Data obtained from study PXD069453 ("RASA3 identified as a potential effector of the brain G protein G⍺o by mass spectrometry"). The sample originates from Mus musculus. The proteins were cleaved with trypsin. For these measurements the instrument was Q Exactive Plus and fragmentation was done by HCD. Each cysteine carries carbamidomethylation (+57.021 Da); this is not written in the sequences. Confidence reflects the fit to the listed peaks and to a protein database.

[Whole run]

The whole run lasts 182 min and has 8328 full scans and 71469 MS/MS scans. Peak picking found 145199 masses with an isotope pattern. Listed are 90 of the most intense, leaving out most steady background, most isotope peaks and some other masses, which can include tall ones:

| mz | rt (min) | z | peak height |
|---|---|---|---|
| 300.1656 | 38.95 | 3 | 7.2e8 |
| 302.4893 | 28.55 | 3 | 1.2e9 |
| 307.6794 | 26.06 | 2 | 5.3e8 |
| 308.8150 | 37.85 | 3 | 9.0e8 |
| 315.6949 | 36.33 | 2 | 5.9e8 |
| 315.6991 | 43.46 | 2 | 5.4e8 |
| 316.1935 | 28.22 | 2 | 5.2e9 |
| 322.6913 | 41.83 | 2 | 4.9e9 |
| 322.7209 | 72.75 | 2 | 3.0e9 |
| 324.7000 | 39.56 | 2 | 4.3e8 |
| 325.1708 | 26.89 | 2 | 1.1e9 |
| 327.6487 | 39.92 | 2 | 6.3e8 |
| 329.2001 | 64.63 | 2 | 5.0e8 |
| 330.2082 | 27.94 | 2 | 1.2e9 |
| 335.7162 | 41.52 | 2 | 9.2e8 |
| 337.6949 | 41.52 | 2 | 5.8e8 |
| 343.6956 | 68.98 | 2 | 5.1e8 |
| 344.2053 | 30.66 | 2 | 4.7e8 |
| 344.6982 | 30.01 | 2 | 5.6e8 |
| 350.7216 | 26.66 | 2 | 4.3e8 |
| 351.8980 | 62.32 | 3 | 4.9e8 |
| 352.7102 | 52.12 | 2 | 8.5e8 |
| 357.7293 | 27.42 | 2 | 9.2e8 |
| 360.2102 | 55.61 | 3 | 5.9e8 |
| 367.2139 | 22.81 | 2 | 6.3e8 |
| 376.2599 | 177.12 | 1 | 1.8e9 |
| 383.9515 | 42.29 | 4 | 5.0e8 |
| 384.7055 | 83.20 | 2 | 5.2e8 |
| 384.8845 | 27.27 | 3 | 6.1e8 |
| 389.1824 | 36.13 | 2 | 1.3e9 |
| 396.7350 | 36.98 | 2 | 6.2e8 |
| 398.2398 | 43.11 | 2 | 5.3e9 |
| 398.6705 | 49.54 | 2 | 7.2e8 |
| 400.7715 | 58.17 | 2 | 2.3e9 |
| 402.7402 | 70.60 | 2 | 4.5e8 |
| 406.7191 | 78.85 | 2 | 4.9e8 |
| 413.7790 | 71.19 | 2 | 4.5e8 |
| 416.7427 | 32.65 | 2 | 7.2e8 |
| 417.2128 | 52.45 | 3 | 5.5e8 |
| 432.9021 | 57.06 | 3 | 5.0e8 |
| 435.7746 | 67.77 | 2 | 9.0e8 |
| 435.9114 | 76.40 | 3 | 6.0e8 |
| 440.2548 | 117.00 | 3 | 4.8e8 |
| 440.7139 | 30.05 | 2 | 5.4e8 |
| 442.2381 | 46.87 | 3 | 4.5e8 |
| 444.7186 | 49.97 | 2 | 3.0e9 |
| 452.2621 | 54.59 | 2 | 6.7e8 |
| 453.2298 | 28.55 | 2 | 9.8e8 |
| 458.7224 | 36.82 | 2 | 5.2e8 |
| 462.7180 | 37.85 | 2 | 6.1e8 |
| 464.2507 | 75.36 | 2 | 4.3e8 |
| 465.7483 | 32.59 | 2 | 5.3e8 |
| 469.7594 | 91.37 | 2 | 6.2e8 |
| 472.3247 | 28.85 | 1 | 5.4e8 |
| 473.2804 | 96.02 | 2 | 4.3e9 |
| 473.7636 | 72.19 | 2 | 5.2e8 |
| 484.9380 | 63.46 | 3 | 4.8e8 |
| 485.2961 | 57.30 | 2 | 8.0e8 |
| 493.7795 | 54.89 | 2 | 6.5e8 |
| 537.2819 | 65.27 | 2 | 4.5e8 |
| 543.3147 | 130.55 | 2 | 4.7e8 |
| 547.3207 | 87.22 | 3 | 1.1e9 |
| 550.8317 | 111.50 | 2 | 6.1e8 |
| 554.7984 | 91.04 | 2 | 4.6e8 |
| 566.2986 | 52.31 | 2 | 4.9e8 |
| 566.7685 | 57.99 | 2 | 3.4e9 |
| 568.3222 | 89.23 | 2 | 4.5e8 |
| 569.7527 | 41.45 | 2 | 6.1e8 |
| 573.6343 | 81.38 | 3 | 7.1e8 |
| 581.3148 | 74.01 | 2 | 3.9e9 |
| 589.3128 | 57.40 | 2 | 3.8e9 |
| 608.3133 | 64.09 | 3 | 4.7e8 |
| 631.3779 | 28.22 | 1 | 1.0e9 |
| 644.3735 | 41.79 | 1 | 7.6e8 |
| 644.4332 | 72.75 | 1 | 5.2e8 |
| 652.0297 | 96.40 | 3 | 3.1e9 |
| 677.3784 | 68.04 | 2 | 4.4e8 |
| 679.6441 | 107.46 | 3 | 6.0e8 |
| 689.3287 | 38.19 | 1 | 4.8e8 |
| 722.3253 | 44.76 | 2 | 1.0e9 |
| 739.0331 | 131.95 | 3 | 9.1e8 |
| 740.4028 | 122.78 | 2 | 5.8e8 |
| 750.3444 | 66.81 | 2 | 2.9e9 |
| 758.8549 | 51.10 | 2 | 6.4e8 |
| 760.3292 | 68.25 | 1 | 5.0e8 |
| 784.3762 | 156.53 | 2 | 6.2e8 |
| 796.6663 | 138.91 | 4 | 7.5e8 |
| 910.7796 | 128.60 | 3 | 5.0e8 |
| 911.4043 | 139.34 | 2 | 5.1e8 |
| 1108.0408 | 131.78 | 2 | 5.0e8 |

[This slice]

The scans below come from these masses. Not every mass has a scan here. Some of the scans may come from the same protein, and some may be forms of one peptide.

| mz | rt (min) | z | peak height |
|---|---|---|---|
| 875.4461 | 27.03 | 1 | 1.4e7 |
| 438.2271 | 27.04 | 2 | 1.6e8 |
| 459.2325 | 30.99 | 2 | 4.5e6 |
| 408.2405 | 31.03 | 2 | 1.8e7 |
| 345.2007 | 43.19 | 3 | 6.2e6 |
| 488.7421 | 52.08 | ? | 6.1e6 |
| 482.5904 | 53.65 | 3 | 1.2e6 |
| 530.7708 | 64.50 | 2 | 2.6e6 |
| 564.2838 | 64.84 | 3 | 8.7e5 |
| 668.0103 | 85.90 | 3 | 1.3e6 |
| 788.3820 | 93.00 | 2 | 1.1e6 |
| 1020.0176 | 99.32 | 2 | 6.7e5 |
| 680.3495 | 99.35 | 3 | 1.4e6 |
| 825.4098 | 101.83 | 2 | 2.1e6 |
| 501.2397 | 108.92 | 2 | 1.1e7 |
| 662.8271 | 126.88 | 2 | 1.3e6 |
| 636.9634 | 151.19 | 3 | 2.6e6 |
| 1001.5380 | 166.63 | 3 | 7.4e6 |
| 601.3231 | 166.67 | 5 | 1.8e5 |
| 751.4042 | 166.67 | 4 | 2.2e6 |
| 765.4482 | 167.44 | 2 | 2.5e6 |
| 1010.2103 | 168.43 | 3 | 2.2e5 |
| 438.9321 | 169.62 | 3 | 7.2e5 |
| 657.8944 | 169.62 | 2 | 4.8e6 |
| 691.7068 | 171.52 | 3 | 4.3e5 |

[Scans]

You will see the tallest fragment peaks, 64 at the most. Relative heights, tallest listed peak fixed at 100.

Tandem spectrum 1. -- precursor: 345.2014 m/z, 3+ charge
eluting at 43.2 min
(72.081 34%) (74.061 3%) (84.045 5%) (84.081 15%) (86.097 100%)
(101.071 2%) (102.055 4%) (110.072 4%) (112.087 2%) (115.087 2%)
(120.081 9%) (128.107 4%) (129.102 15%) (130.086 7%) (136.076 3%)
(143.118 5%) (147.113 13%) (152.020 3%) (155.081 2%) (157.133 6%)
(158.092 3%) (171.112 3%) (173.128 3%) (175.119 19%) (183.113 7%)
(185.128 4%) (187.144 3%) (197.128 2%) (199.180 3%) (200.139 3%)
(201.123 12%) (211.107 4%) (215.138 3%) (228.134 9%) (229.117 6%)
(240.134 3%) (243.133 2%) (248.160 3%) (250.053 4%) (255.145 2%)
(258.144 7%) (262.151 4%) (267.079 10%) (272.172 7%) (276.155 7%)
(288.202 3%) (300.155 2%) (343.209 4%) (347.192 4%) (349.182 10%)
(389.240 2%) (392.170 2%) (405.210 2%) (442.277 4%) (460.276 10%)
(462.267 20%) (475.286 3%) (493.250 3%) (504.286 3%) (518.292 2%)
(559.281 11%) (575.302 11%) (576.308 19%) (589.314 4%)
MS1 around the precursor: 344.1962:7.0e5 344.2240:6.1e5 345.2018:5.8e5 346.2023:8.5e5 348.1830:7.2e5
Explained peaks:
- 175.119: y1
- 272.172: y2
- 343.209: y3
- 442.277: y4
- 460.276: y9++
- 493.250: b5
- 158.092: y1-NH3
- 255.145: y2-NH3
- 143.118: int AV-CO
- 157.133: int LA-CO
- 171.112: int AV
- 185.128: int LA
- 72.081: imm. V
- 86.097: imm. L/I
- 110.072: imm. H
- 112.087: imm. R-NH3
Interpretation: NGHLAVVAPR
Estimated probability: 0.85
Also possible: another sequence or form (prob. 0.15)
From: Unconventional myosin-Ic (Myo1c, Q9WTI7)

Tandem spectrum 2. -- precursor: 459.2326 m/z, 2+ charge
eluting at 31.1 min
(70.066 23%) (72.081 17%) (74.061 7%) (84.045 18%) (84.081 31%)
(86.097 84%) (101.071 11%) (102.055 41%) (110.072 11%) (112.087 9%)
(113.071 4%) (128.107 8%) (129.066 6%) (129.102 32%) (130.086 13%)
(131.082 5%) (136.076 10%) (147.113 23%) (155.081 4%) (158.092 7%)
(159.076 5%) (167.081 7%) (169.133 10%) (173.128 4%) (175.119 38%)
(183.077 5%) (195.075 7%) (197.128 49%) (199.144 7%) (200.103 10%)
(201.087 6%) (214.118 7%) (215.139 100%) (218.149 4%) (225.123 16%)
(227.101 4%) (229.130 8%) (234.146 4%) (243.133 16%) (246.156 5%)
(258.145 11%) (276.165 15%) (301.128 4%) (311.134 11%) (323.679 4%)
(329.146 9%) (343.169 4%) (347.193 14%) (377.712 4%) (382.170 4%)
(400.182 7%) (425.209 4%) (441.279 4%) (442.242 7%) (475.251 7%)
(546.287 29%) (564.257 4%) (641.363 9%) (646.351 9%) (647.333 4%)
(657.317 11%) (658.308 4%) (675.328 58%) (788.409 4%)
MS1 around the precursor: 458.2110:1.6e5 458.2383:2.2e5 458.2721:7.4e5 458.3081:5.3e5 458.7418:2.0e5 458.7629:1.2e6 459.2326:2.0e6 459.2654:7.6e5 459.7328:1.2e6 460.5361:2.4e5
Explained peaks:
- 147.113: y1
- 347.193: y3
- 475.251: y4
- 546.287: y5
- 675.328: y6
- 788.409: y7
- 243.133: b2
- 129.102: y1-H2O
- 130.086: y1-NH3
- 258.145: y2-H2O
- 657.317: y6-H2O
- 658.308: y6-NH3
- 225.123: b2-H2O
- 102.055: a1
- 215.139: a2
- 183.077: int EA-H2O
- 200.103: int AQ
- 201.087: int EA
- 311.134: int EAQ-H2O
- 329.146: int EAQ
- 400.182: int EAQA
- 84.045: imm. E-H2O
- 84.081: imm. K-NH3
- 86.097: imm. L/I
- 101.071: imm. Q
Interpretation: [Acetyl]-SLEAQAEK
Estimated probability: 0.75
Also possible: another sequence or form (prob. 0.25)
From: Tropomyosin alpha-1 chain (Tpm1, P58771) (or a close relative), if the peptide is right

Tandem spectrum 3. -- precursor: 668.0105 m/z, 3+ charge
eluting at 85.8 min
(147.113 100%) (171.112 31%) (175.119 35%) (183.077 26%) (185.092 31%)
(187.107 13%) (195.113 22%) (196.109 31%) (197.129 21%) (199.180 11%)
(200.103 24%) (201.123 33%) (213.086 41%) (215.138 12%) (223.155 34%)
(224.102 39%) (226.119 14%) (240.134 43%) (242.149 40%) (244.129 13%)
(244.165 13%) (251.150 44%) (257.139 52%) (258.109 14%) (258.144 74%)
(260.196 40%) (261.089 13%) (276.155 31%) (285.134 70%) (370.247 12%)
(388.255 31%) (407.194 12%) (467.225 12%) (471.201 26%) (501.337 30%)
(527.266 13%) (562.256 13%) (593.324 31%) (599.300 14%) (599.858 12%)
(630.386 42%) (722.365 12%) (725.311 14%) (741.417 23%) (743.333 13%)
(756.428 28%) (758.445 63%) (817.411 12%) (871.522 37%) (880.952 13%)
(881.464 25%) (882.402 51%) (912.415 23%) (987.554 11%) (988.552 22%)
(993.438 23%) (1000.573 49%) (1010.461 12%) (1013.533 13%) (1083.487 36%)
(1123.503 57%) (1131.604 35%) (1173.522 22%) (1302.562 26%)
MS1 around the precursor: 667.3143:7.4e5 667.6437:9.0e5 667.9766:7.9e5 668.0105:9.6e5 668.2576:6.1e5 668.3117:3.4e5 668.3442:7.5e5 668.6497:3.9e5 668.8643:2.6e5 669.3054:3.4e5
Explained peaks:
- 147.113: y1
- 260.196: y2
- 388.255: y3
- 501.337: y4
- 630.386: y5
- 758.445: y6
- 871.522: y7
- 1000.573: y8
- 1131.604: y9
- 880.952: y14++
- 743.333: b6
- 370.247: y3-H2O
- 741.417: y6-NH3
- 224.102: b2-H2O
- 467.225: b4-H2O
- 725.311: b6-H2O
Interpretation: [Acetyl]-AQKDEEKMEIQEIQLK
Estimated probability: 0.35
Also possible: AQK[Acetyl]DEEKMEIQEIQLK (prob. 0.20); another sequence or form (prob. 0.45)
The fragments leave the site open.
From: Tropomyosin alpha-1 chain (Tpm1, P58771), if the peptide is right

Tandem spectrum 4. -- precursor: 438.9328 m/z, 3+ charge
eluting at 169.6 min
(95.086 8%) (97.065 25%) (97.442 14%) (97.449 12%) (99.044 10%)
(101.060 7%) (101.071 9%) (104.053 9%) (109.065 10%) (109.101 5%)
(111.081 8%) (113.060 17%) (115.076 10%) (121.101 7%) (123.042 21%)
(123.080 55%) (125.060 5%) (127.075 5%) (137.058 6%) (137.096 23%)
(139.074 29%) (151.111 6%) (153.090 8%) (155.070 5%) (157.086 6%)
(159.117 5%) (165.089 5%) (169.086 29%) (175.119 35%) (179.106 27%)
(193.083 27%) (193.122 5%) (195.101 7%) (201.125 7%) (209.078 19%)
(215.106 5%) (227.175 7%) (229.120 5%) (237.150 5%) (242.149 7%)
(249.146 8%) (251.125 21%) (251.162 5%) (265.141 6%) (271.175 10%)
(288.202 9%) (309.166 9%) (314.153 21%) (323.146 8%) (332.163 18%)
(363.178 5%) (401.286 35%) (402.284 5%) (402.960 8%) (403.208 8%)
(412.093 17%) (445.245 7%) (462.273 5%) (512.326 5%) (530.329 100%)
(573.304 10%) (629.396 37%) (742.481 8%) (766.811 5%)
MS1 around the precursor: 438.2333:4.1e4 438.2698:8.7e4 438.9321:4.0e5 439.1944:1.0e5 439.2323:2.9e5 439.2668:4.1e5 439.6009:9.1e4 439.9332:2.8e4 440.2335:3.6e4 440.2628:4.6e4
Explained peaks:
- 175.119: y1
- 288.202: y2
- 401.286: y3
- 530.329: y4
- 629.396: y5
- 742.481: y6
- 332.163: b3
- 445.245: b4
- 573.304: b5
- 271.175: y2-NH3
- 314.153: b3-H2O
- 101.071: imm. Q
- 104.053: imm. M
Interpretation: MSLLQLVEILR
Estimated probability: 0.99
From: Unconventional myosin-Ic (Myo1c, Q9WTI7)

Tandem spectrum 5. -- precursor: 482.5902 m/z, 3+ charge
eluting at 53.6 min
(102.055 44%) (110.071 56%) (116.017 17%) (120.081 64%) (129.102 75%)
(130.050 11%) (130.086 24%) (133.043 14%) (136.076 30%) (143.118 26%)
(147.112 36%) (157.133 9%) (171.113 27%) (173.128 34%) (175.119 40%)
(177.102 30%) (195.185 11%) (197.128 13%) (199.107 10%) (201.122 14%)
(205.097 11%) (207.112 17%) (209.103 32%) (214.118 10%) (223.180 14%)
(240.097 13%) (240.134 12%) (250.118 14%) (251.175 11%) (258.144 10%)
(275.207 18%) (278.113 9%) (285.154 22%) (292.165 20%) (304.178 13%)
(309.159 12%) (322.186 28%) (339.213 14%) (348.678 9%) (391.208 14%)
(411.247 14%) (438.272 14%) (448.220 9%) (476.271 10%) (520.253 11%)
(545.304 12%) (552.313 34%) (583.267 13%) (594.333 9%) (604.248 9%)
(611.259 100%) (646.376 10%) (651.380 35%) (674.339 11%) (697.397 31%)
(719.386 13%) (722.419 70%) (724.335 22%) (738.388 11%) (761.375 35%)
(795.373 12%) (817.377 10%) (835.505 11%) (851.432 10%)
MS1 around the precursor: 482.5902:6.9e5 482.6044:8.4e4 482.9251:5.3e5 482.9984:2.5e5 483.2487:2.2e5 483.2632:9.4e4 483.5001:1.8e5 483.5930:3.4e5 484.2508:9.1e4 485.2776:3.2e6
Explained peaks:
- 147.112: y1
- 275.207: y2
- 438.272: y3
- 552.313: y4
- 651.380: y5
- 722.419: y6
- 835.505: y7
- 209.103: b2
- 322.186: b3
- 611.259: b5
- 724.335: b6
- 795.373: b7
- 129.102: y1-H2O
- 130.086: y1-NH3
- 304.178: b3-H2O
- 583.267: a5
- 285.154: int AVN
- 448.220: int AVNY
- 102.055: imm. E
- 110.071: imm. H
- 133.043: imm. C(cam)
- 136.076: imm. Y
Interpretation: HAICEIAVNYKK
Estimated probability: 0.99
From: Spectrin beta chain (Sptb, Q3UGX2)

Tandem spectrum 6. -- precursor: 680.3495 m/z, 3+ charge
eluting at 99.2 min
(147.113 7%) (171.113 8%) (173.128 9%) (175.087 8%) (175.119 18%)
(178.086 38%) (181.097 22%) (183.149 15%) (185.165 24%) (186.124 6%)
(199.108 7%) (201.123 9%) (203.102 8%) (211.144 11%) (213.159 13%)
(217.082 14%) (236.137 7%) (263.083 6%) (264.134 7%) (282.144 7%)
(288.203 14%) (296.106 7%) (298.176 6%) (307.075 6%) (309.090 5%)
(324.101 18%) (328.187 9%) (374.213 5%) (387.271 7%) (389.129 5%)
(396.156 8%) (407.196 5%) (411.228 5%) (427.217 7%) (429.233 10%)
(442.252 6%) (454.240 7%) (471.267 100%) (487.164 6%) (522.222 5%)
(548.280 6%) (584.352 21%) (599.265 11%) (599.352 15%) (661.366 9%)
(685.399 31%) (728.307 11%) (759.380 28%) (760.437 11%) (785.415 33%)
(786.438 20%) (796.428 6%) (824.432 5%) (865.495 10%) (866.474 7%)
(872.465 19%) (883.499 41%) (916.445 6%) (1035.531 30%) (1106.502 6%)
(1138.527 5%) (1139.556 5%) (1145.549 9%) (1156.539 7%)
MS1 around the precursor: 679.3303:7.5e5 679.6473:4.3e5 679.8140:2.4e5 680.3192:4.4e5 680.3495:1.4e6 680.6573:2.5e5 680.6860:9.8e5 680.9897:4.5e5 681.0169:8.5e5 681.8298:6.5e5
Explained peaks:
- 175.119: y1
- 374.213: y3
- 471.267: y4
- 236.137: y4++
- 584.352: y5
- 685.399: y6
- 786.438: y7
- 883.499: y8
- 442.252: y8++
- 213.159: b2
- 328.187: b3
- 429.233: b4
- 1156.539: b11
- 454.240: y4-NH3
- 865.495: y8-H2O
- 866.474: y8-NH3
- 411.228: b4-H2O
- 1138.527: b11-H2O
- 185.165: a2
- 171.113: int TP-CO
- 173.128: int LS-CO
- 181.097: int TP-H2O
- 183.149: int PL-CO
- 199.108: int TP
- 201.123: int LS
- 203.102: int TT
- 211.144: int PL
- 217.082: int DT
- 298.176: int PLS
- 389.129: int SEGD
- 427.217: int LDTP
- 599.265: int PLSEGD
Interpretation: VLDTPLSEGDEPTTLPAQR
Estimated probability: 0.99
From: Spectrin beta chain (Sptb, Q3UGX2)

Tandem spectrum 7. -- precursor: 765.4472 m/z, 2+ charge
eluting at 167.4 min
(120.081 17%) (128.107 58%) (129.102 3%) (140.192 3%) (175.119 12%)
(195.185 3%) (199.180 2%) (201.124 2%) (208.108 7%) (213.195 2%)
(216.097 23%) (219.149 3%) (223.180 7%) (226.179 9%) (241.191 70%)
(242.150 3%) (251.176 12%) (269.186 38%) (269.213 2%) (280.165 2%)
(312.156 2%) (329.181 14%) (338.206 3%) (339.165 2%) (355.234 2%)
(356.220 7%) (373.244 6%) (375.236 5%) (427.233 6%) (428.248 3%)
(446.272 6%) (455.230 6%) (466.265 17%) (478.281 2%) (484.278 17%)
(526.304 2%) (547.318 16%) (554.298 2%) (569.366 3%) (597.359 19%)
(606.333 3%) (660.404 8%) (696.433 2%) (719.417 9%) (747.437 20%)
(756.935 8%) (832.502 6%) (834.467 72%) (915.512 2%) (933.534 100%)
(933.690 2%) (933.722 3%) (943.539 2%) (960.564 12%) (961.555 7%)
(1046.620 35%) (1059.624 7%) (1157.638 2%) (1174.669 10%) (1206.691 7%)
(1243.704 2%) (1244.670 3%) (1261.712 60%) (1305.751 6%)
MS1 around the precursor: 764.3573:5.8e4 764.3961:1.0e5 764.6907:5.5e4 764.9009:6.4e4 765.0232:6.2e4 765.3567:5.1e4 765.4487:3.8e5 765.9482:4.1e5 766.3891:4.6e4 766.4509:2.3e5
Explained peaks:
- 175.119: y1
- 375.236: y3
- 446.272: y4
- 547.318: y5
- 660.404: y6
- 747.437: y7
- 834.467: y8
- 933.534: y9
- 1046.620: y10
- 1174.669: y11
- 1261.712: y12
- 269.186: b2
- 356.220: b3
- 484.278: b4
- 597.359: b5
- 696.433: b6
- 1157.638: y11-NH3
- 1243.704: y12-H2O
- 1244.670: y12-NH3
- 251.176: b2-H2O
- 338.206: b3-H2O
- 466.265: b4-H2O
- 128.107: a1
- 241.191: a2
- 569.366: a5
- 756.935: parent-NH3++
- 201.124: int IS
- 216.097: int SQ
- 242.150: int QI
- 329.181: int ISQ
- 428.248: int SQIV
Interpretation: [Acetyl]-LISQIVSSITASLR
Estimated probability: 0.65
Also possible: another sequence or form (prob. 0.35)
From: Tubulin alpha-1C chain (Tuba1c, P68373) (or a close relative), if the peptide is right

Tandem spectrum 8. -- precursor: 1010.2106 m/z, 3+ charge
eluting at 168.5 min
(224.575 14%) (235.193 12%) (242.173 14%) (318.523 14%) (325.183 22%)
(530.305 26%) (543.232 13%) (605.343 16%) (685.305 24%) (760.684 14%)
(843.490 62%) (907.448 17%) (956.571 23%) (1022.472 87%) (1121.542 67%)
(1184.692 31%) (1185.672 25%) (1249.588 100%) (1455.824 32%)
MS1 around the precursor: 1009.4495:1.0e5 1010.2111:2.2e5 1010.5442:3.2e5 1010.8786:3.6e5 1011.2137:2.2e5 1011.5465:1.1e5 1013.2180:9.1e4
Explained peaks:
- 843.490: y7
- 956.571: y8
- 1184.692: y10
- 1455.824: y13
- 605.343: b6
- 907.448: b9
- 1022.472: b10
- 1121.542: b11
- 1249.588: b12
- 530.305: b5-H2O
Interpretation: [Delta:H(2)C(2)]-AHVTLGCAADVQPVQTGLDLLDILQQVK
Estimated probability: 0.35
Also possible: another sequence or form (prob. 0.65)
From: 2',3'-cyclic-nucleotide 3'-phosphodiesterase (Cnp, P16330), if the peptide is right

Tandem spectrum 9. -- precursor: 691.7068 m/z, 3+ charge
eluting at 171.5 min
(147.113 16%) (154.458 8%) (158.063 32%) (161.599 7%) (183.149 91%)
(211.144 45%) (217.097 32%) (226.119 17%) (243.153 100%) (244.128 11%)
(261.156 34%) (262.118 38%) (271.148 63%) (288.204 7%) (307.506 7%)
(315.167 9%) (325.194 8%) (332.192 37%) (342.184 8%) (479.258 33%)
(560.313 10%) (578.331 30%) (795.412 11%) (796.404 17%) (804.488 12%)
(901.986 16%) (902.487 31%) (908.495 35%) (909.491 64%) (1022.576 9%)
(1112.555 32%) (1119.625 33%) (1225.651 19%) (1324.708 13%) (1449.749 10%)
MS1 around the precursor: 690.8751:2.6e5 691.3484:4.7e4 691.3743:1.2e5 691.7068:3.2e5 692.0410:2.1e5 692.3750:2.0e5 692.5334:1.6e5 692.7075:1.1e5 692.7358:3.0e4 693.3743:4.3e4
Explained peaks:
- 147.113: y1
- 261.156: y2
- 332.192: y3
- 479.258: y4
- 578.331: y5
- 804.488: y7
- 901.986: y16++
- 158.063: b1
- 271.148: b2
- 342.184: b3
- 244.128: y2-NH3
- 315.167: y3-NH3
- 243.153: a2
- 902.487: y16++ 13C
Interpretation: [Delta:H(2)C(2)]-MLAEDELRDAVLLVFANK
Estimated probability: 0.90
From: ADP-ribosylation factor 1 (Arf1, P84078) (or a close relative)

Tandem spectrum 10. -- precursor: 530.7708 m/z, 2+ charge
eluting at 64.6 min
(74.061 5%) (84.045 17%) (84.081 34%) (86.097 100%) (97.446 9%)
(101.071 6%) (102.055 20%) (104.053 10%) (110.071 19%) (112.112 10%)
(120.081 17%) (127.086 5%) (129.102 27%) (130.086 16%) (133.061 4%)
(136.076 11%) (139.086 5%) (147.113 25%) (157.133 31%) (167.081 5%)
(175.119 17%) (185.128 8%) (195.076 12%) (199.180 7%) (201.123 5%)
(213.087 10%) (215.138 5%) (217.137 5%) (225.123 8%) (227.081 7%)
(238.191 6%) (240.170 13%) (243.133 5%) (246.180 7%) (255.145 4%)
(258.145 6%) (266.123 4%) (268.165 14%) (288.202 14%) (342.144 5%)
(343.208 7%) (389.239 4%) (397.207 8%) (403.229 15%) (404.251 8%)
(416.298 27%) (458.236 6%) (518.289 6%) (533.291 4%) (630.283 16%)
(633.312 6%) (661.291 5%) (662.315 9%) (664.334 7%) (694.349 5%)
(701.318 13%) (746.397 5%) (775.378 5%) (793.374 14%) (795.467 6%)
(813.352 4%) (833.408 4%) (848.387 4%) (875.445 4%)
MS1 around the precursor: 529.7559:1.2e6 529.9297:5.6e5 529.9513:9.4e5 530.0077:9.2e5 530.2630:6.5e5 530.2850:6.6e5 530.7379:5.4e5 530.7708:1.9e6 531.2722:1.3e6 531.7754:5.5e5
Explained peaks:
- 147.113: y1
- 404.251: y3
- 533.291: y4
- 129.102: y1-H2O
- 130.086: y1-NH3
- 258.145: y2-H2O
- 102.055: a1
- 84.045: imm. E-H2O
- 84.081: imm. K-NH3
- 101.071: imm. Q
Interpretation: ENQREKEK
Estimated probability: 0.70
Also possible: another sequence or form (prob. 0.30)
From: Angiomotin (Amot, Q8VHG2), if the peptide is right

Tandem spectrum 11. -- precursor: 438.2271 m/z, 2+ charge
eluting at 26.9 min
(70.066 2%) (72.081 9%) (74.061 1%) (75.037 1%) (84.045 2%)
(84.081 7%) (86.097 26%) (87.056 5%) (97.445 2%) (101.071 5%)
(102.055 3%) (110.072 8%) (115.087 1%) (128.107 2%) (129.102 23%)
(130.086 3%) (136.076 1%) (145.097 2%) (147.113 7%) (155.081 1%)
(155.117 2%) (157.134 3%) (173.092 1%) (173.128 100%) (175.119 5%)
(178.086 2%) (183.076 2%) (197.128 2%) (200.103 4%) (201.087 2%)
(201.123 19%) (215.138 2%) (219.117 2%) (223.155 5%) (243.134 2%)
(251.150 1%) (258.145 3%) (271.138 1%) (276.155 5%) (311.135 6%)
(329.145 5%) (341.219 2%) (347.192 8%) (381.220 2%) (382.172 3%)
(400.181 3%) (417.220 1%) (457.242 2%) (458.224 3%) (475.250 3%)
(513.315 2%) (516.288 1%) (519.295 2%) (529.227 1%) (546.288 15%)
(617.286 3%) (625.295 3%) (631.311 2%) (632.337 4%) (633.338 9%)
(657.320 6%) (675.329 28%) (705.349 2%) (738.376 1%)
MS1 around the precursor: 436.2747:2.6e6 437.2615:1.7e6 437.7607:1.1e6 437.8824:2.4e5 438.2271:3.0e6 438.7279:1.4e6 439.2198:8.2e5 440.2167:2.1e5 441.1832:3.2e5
Explained peaks:
- 147.113: y1
- 276.155: y2
- 347.192: y3
- 475.250: y4
- 546.288: y5
- 675.329: y6
- 201.123: b2
- 129.102: y1-H2O
- 130.086: y1-NH3
- 258.145: y2-H2O
- 457.242: y4-H2O
- 458.224: y4-NH3
- 657.320: y6-H2O
- 173.128: a2
- 173.092: int EA-CO
- 183.076: int EA-H2O
- 200.103: int AQ
- 201.087: int EA
- 215.138: int LE-CO
- 243.134: int LE
- 271.138: int AQA
- 311.135: int EAQ-H2O
- 329.145: int EAQ
- 400.181: int EAQA
- 84.045: imm. E-H2O
- 84.081: imm. K-NH3
- 86.097: imm. L/I
- 101.071: imm. Q
- 102.055: imm. E
Interpretation: SLEAQAEK
Estimated probability: 0.99
From: Tropomyosin alpha-1 chain (Tpm1, P58771) (or a close relative)

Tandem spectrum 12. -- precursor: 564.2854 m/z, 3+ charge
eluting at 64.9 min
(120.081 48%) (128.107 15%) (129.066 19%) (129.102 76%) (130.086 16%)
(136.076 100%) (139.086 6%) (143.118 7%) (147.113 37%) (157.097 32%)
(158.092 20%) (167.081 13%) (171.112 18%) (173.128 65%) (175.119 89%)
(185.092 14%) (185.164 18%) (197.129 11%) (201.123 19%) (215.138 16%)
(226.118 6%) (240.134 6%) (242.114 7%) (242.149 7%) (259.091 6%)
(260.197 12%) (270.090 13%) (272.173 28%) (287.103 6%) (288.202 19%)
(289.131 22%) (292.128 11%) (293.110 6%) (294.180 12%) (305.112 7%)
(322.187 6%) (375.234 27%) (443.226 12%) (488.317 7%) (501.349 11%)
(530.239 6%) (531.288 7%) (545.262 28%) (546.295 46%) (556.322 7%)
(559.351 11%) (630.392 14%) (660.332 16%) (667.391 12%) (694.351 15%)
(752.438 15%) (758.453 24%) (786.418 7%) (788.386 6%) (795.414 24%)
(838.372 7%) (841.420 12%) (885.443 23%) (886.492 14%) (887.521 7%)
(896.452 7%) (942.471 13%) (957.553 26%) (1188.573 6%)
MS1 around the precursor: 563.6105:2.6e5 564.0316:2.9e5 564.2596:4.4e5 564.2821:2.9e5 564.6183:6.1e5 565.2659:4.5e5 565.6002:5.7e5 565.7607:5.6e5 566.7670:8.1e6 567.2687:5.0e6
Explained peaks:
- 175.119: y1
- 501.349: y4
- 630.392: y5
- 758.453: y6
- 957.553: y8
- 185.092: b2
- 242.114: b3
- 158.092: y1-NH3
- 167.081: b2-H2O
- 157.097: a2
- 136.076: imm. Y
Interpretation: [Acetyl]-AAGAEEYAQQEVVKR
Estimated probability: 0.85
Also possible: another sequence or form (prob. 0.15)
From: 2',3'-cyclic-nucleotide 3'-phosphodiesterase (Cnp, P16330)

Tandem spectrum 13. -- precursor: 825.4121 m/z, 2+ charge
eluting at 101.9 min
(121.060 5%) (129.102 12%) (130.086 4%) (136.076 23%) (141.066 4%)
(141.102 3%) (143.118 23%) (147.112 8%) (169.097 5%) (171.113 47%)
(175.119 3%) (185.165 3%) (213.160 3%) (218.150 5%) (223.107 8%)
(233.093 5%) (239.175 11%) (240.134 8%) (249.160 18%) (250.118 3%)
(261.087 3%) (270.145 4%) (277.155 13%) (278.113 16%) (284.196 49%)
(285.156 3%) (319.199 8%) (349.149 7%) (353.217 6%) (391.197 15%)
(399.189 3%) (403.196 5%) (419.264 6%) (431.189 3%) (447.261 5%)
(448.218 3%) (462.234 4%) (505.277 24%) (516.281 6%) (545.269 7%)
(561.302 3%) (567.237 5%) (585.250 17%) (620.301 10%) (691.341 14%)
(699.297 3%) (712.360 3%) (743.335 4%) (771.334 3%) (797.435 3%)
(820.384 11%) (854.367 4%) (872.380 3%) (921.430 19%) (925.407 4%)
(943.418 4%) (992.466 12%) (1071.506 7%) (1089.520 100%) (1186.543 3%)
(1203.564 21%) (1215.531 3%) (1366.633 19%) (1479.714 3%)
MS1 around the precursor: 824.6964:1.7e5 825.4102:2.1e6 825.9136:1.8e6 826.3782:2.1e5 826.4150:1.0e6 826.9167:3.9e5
Explained peaks: nothing assigned
Interpretation: not identified

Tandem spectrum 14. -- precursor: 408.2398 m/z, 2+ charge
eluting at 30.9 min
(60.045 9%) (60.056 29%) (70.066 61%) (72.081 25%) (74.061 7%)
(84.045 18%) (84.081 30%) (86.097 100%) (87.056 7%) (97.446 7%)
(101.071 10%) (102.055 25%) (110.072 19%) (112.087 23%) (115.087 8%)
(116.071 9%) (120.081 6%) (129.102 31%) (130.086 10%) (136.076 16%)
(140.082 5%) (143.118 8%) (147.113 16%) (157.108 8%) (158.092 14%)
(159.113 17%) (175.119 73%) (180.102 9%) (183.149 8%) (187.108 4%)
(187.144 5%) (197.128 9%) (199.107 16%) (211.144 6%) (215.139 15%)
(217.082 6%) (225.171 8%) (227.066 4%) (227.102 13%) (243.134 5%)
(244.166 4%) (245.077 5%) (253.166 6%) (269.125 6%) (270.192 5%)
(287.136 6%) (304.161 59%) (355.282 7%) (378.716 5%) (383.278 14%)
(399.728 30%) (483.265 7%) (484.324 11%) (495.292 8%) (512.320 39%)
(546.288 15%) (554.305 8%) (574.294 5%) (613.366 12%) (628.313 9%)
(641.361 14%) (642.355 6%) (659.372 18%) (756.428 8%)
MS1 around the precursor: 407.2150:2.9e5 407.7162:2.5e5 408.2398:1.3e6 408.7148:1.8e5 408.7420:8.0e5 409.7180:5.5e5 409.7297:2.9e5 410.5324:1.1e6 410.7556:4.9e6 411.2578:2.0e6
Explained peaks:
- 147.113: y1
- 546.288: y5
- 659.372: y6
- 270.192: b2
- 383.278: b3
- 129.102: y1-H2O
- 130.086: y1-NH3
- 641.361: y6-H2O
- 253.166: b2-NH3
- 355.282: a3
- 399.728: parent-NH3++
- 84.081: imm. K-NH3
- 86.097: imm. L/I
- 87.056: imm. N
- 112.087: imm. R-NH3
Interpretation: RILDGNK
Estimated probability: 0.50
Also possible: another sequence or form (prob. 0.50)
From: Transportin-2 (Tnpo2, Q99LG2), if the peptide is right

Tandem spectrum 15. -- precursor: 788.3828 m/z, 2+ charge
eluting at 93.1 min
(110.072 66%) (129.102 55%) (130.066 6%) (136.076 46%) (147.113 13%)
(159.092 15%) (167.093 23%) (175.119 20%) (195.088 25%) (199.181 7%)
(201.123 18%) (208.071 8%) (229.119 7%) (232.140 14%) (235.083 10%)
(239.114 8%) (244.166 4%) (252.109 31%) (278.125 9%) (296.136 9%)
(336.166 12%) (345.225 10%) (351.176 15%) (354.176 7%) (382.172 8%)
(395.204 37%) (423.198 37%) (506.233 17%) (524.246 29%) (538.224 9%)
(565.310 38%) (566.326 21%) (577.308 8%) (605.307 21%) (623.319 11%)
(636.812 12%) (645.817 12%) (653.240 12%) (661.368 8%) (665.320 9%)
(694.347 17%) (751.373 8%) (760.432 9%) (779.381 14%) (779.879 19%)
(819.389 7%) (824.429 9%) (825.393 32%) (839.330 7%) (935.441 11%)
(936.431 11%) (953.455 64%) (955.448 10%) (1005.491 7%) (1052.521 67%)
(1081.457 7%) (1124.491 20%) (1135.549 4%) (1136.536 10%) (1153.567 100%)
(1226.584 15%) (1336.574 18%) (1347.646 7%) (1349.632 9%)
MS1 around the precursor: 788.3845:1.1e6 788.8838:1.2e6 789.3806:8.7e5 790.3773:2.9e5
Explained peaks:
- 175.119: y1
- 232.140: y2
- 345.225: y3
- 565.310: y5
- 694.347: y6
- 825.393: y7
- 953.455: y8
- 1052.521: y9
- 1153.567: y10
- 645.817: y11++
- 1347.646: y12
- 229.119: b2
- 423.198: b4
- 524.246: b5
- 623.319: b6
- 751.373: b7
- 506.233: b9++
- 935.441: y8-H2O
- 936.431: y8-NH3
- 1135.549: y10-H2O
- 1136.536: y10-NH3
- 636.812: y11-H2O++
- 665.320: y12-H2O++
- 605.307: b6-H2O
- 201.123: a2
- 395.204: a4
- 779.381: parent-H2O++
- 167.093: int GH-CO
- 195.088: int GH
- 239.114: int HT
- 278.125: int GHT-H2O
- 296.136: int GHT
- 110.072: imm. H
- 136.076: imm. Y
- 779.879: parent-H2O++ 13C
Interpretation: DLGHTVQMEGYLGR
Estimated probability: 0.99
From: Spectrin beta chain (Sptb, Q3UGX2)

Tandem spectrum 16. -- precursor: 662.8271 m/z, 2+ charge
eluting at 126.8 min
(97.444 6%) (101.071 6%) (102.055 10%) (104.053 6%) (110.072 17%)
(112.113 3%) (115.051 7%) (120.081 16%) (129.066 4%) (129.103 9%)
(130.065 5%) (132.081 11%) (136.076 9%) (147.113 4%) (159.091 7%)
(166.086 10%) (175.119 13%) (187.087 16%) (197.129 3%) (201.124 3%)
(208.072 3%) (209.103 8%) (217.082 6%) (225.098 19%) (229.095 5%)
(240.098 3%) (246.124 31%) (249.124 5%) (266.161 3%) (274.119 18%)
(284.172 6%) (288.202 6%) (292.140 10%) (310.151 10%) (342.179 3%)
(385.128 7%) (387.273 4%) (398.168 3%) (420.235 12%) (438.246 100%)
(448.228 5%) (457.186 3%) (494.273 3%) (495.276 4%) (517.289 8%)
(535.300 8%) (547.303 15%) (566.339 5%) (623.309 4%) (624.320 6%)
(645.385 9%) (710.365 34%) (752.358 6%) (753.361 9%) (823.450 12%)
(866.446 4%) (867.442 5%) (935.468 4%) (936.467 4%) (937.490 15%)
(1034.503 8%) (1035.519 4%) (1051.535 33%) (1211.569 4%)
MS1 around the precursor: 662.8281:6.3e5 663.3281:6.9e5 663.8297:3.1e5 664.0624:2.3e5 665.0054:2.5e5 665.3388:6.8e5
Explained peaks:
- 175.119: y1
- 288.202: y2
- 387.273: y3
- 547.303: y4
- 710.365: y5
- 823.450: y6
- 937.490: y7
- 1051.535: y8
- 274.119: b2
- 1034.503: y8-NH3
- 246.124: a2
- 342.179: int NNL
- 136.076: imm. Y
- 159.091: imm. W
Interpretation: SWNNLYCVLR
Estimated probability: 0.99
From: Spectrin beta chain (Sptb, Q3UGX2)

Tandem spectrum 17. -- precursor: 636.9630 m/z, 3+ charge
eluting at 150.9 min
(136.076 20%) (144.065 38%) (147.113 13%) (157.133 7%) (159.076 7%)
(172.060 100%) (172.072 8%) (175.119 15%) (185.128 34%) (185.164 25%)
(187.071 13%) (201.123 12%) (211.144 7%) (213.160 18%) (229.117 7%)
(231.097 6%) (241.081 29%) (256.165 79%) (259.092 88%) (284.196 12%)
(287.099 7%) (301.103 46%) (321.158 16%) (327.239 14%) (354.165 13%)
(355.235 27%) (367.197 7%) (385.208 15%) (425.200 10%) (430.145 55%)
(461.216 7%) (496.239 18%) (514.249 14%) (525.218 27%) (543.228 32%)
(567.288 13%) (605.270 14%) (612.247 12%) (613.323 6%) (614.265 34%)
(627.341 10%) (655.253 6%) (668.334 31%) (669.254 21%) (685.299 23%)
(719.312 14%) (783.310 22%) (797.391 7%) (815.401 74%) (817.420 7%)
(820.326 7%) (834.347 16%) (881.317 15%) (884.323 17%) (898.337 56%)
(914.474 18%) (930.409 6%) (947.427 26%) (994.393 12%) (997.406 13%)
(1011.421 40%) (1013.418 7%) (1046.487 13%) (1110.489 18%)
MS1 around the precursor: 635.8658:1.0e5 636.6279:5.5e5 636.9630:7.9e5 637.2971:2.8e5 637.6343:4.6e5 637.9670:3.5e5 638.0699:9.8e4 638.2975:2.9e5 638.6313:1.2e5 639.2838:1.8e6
Explained peaks: nothing assigned
Interpretation: unidentified

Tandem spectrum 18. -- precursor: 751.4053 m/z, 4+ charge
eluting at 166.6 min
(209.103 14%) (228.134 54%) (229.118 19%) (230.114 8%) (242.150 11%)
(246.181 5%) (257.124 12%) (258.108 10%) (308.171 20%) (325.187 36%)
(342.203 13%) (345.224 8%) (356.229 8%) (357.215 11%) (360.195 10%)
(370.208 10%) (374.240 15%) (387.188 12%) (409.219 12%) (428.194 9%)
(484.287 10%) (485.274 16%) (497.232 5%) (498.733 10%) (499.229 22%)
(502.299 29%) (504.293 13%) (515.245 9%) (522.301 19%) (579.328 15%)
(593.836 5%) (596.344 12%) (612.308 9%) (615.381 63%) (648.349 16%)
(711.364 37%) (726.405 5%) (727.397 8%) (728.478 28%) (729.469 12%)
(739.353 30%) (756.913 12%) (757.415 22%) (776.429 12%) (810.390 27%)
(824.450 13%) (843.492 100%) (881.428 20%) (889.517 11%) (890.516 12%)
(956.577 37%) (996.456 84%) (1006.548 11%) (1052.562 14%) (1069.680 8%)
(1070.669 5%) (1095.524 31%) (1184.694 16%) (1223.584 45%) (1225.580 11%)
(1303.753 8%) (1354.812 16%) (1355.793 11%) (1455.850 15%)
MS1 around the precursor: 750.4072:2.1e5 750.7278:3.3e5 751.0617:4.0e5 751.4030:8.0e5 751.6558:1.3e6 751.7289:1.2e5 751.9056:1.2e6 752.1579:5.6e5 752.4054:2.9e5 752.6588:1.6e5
Explained peaks:
- 246.181: y2
- 374.240: y3
- 502.299: y4
- 615.381: y5
- 843.492: y7
- 956.577: y8
- 1184.694: y10
- 1354.812: y12
- 1455.850: y13
- 890.516: y16++
- 209.103: b2
- 308.171: b3
- 409.219: b4
- 522.301: b5
- 579.328: b6
- 739.353: b7
- 810.390: b8
- 881.428: b9
- 996.456: b10
- 498.733: b10++
- 1095.524: b11
- 1223.584: b12
- 357.215: y3-NH3
- 484.287: y4-H2O
- 485.274: y4-NH3
- 356.229: y6-NH3++
- 504.293: b5-H2O
- 711.364: a7
- 228.134: int VQ
- 229.118: int LD
- 230.114: int QT
- 242.150: int LQ
- 257.124: int QQ
- 258.108: int AAD
- 325.187: int VQP
- 342.203: int LDL
- 370.208: int LQQ
- 387.188: int TGLD
- 596.344: int PVQTGL
Interpretation: AHVTLGCAADVQPVQTGLDLLDILQQVK
Estimated probability: 0.99
From: 2',3'-cyclic-nucleotide 3'-phosphodiesterase (Cnp, P16330)

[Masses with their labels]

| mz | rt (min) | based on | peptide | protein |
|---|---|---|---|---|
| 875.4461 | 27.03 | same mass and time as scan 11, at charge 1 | SLEAQAEK | Tpm1 (or a close relative) |
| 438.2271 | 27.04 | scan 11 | SLEAQAEK | Tpm1 (or a close relative) |
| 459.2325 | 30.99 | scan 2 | [Acetyl]-SLEAQAEK (uncertain) | Tpm1 (or a close relative), if the peptide is right |
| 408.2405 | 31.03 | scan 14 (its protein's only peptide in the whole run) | RILDGNK (uncertain) | Tnpo2, if the peptide is right (rests on one peptide) |
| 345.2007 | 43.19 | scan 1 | NGHLAVVAPR | Myo1c |
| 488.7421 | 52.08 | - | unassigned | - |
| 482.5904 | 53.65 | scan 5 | HAICEIAVNYKK | Sptb |
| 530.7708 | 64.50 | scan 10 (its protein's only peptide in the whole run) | ENQREKEK (uncertain) | Amot, if the peptide is right (rests on one peptide) |
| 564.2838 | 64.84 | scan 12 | [Acetyl]-AAGAEEYAQQEVVKR | Cnp |
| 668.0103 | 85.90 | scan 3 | [Acetyl]-AQKDEEKMEIQEIQLK (only a guess) | Tpm1, if the peptide is right |
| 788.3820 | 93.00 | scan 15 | DLGHTVQMEGYLGR | Sptb |
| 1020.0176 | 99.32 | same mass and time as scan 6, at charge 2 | VLDTPLSEGDEPTTLPAQR | Sptb |
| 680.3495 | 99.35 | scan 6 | VLDTPLSEGDEPTTLPAQR | Sptb |
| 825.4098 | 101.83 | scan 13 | unassigned | - |
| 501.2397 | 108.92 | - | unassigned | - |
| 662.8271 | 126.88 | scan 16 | SWNNLYCVLR | Sptb |
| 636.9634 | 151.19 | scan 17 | unassigned | - |
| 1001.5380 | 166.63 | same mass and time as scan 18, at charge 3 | AHVTLGCAADVQPVQTGLDLLDILQQVK | Cnp |
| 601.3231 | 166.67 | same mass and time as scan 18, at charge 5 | AHVTLGCAADVQPVQTGLDLLDILQQVK | Cnp |
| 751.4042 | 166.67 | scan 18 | AHVTLGCAADVQPVQTGLDLLDILQQVK | Cnp |
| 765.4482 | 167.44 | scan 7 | [Acetyl]-LISQIVSSITASLR (uncertain) | Tuba1c (or a close relative), if the peptide is right |
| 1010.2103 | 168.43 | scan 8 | [Delta:H(2)C(2)]-AHVTLGCAADVQPVQTGLDLLDILQQVK (only a guess) | Cnp, if the peptide is right |
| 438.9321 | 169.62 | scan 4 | MSLLQLVEILR | Myo1c |
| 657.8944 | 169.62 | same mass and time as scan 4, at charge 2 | MSLLQLVEILR | Myo1c |
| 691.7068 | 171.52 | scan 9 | [Delta:H(2)C(2)]-MLAEDELRDAVLLVFANK | Arf1 (or a close relative) |

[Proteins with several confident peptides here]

- Scans 1 and 4: 2 peptides of Unconventional myosin-Ic (Myo1c, Q9WTI7). These scans cover residues 606-616 and 1050-1059 of its 1063 residues.
- Scans 5, 6, 15 and 16: 4 peptides of Spectrin beta chain (Sptb, Q3UGX2). These scans cover residues 2156-2188, 2203-2212 and 2241-2252 of its 2329 residues.
- Scans 12 and 18: 2 peptides of 2',3'-cyclic-nucleotide 3'-phosphodiesterase (Cnp, P16330). These scans cover residues 261-275 and 328-355 of its 420 residues. Scan 8 may belong here too.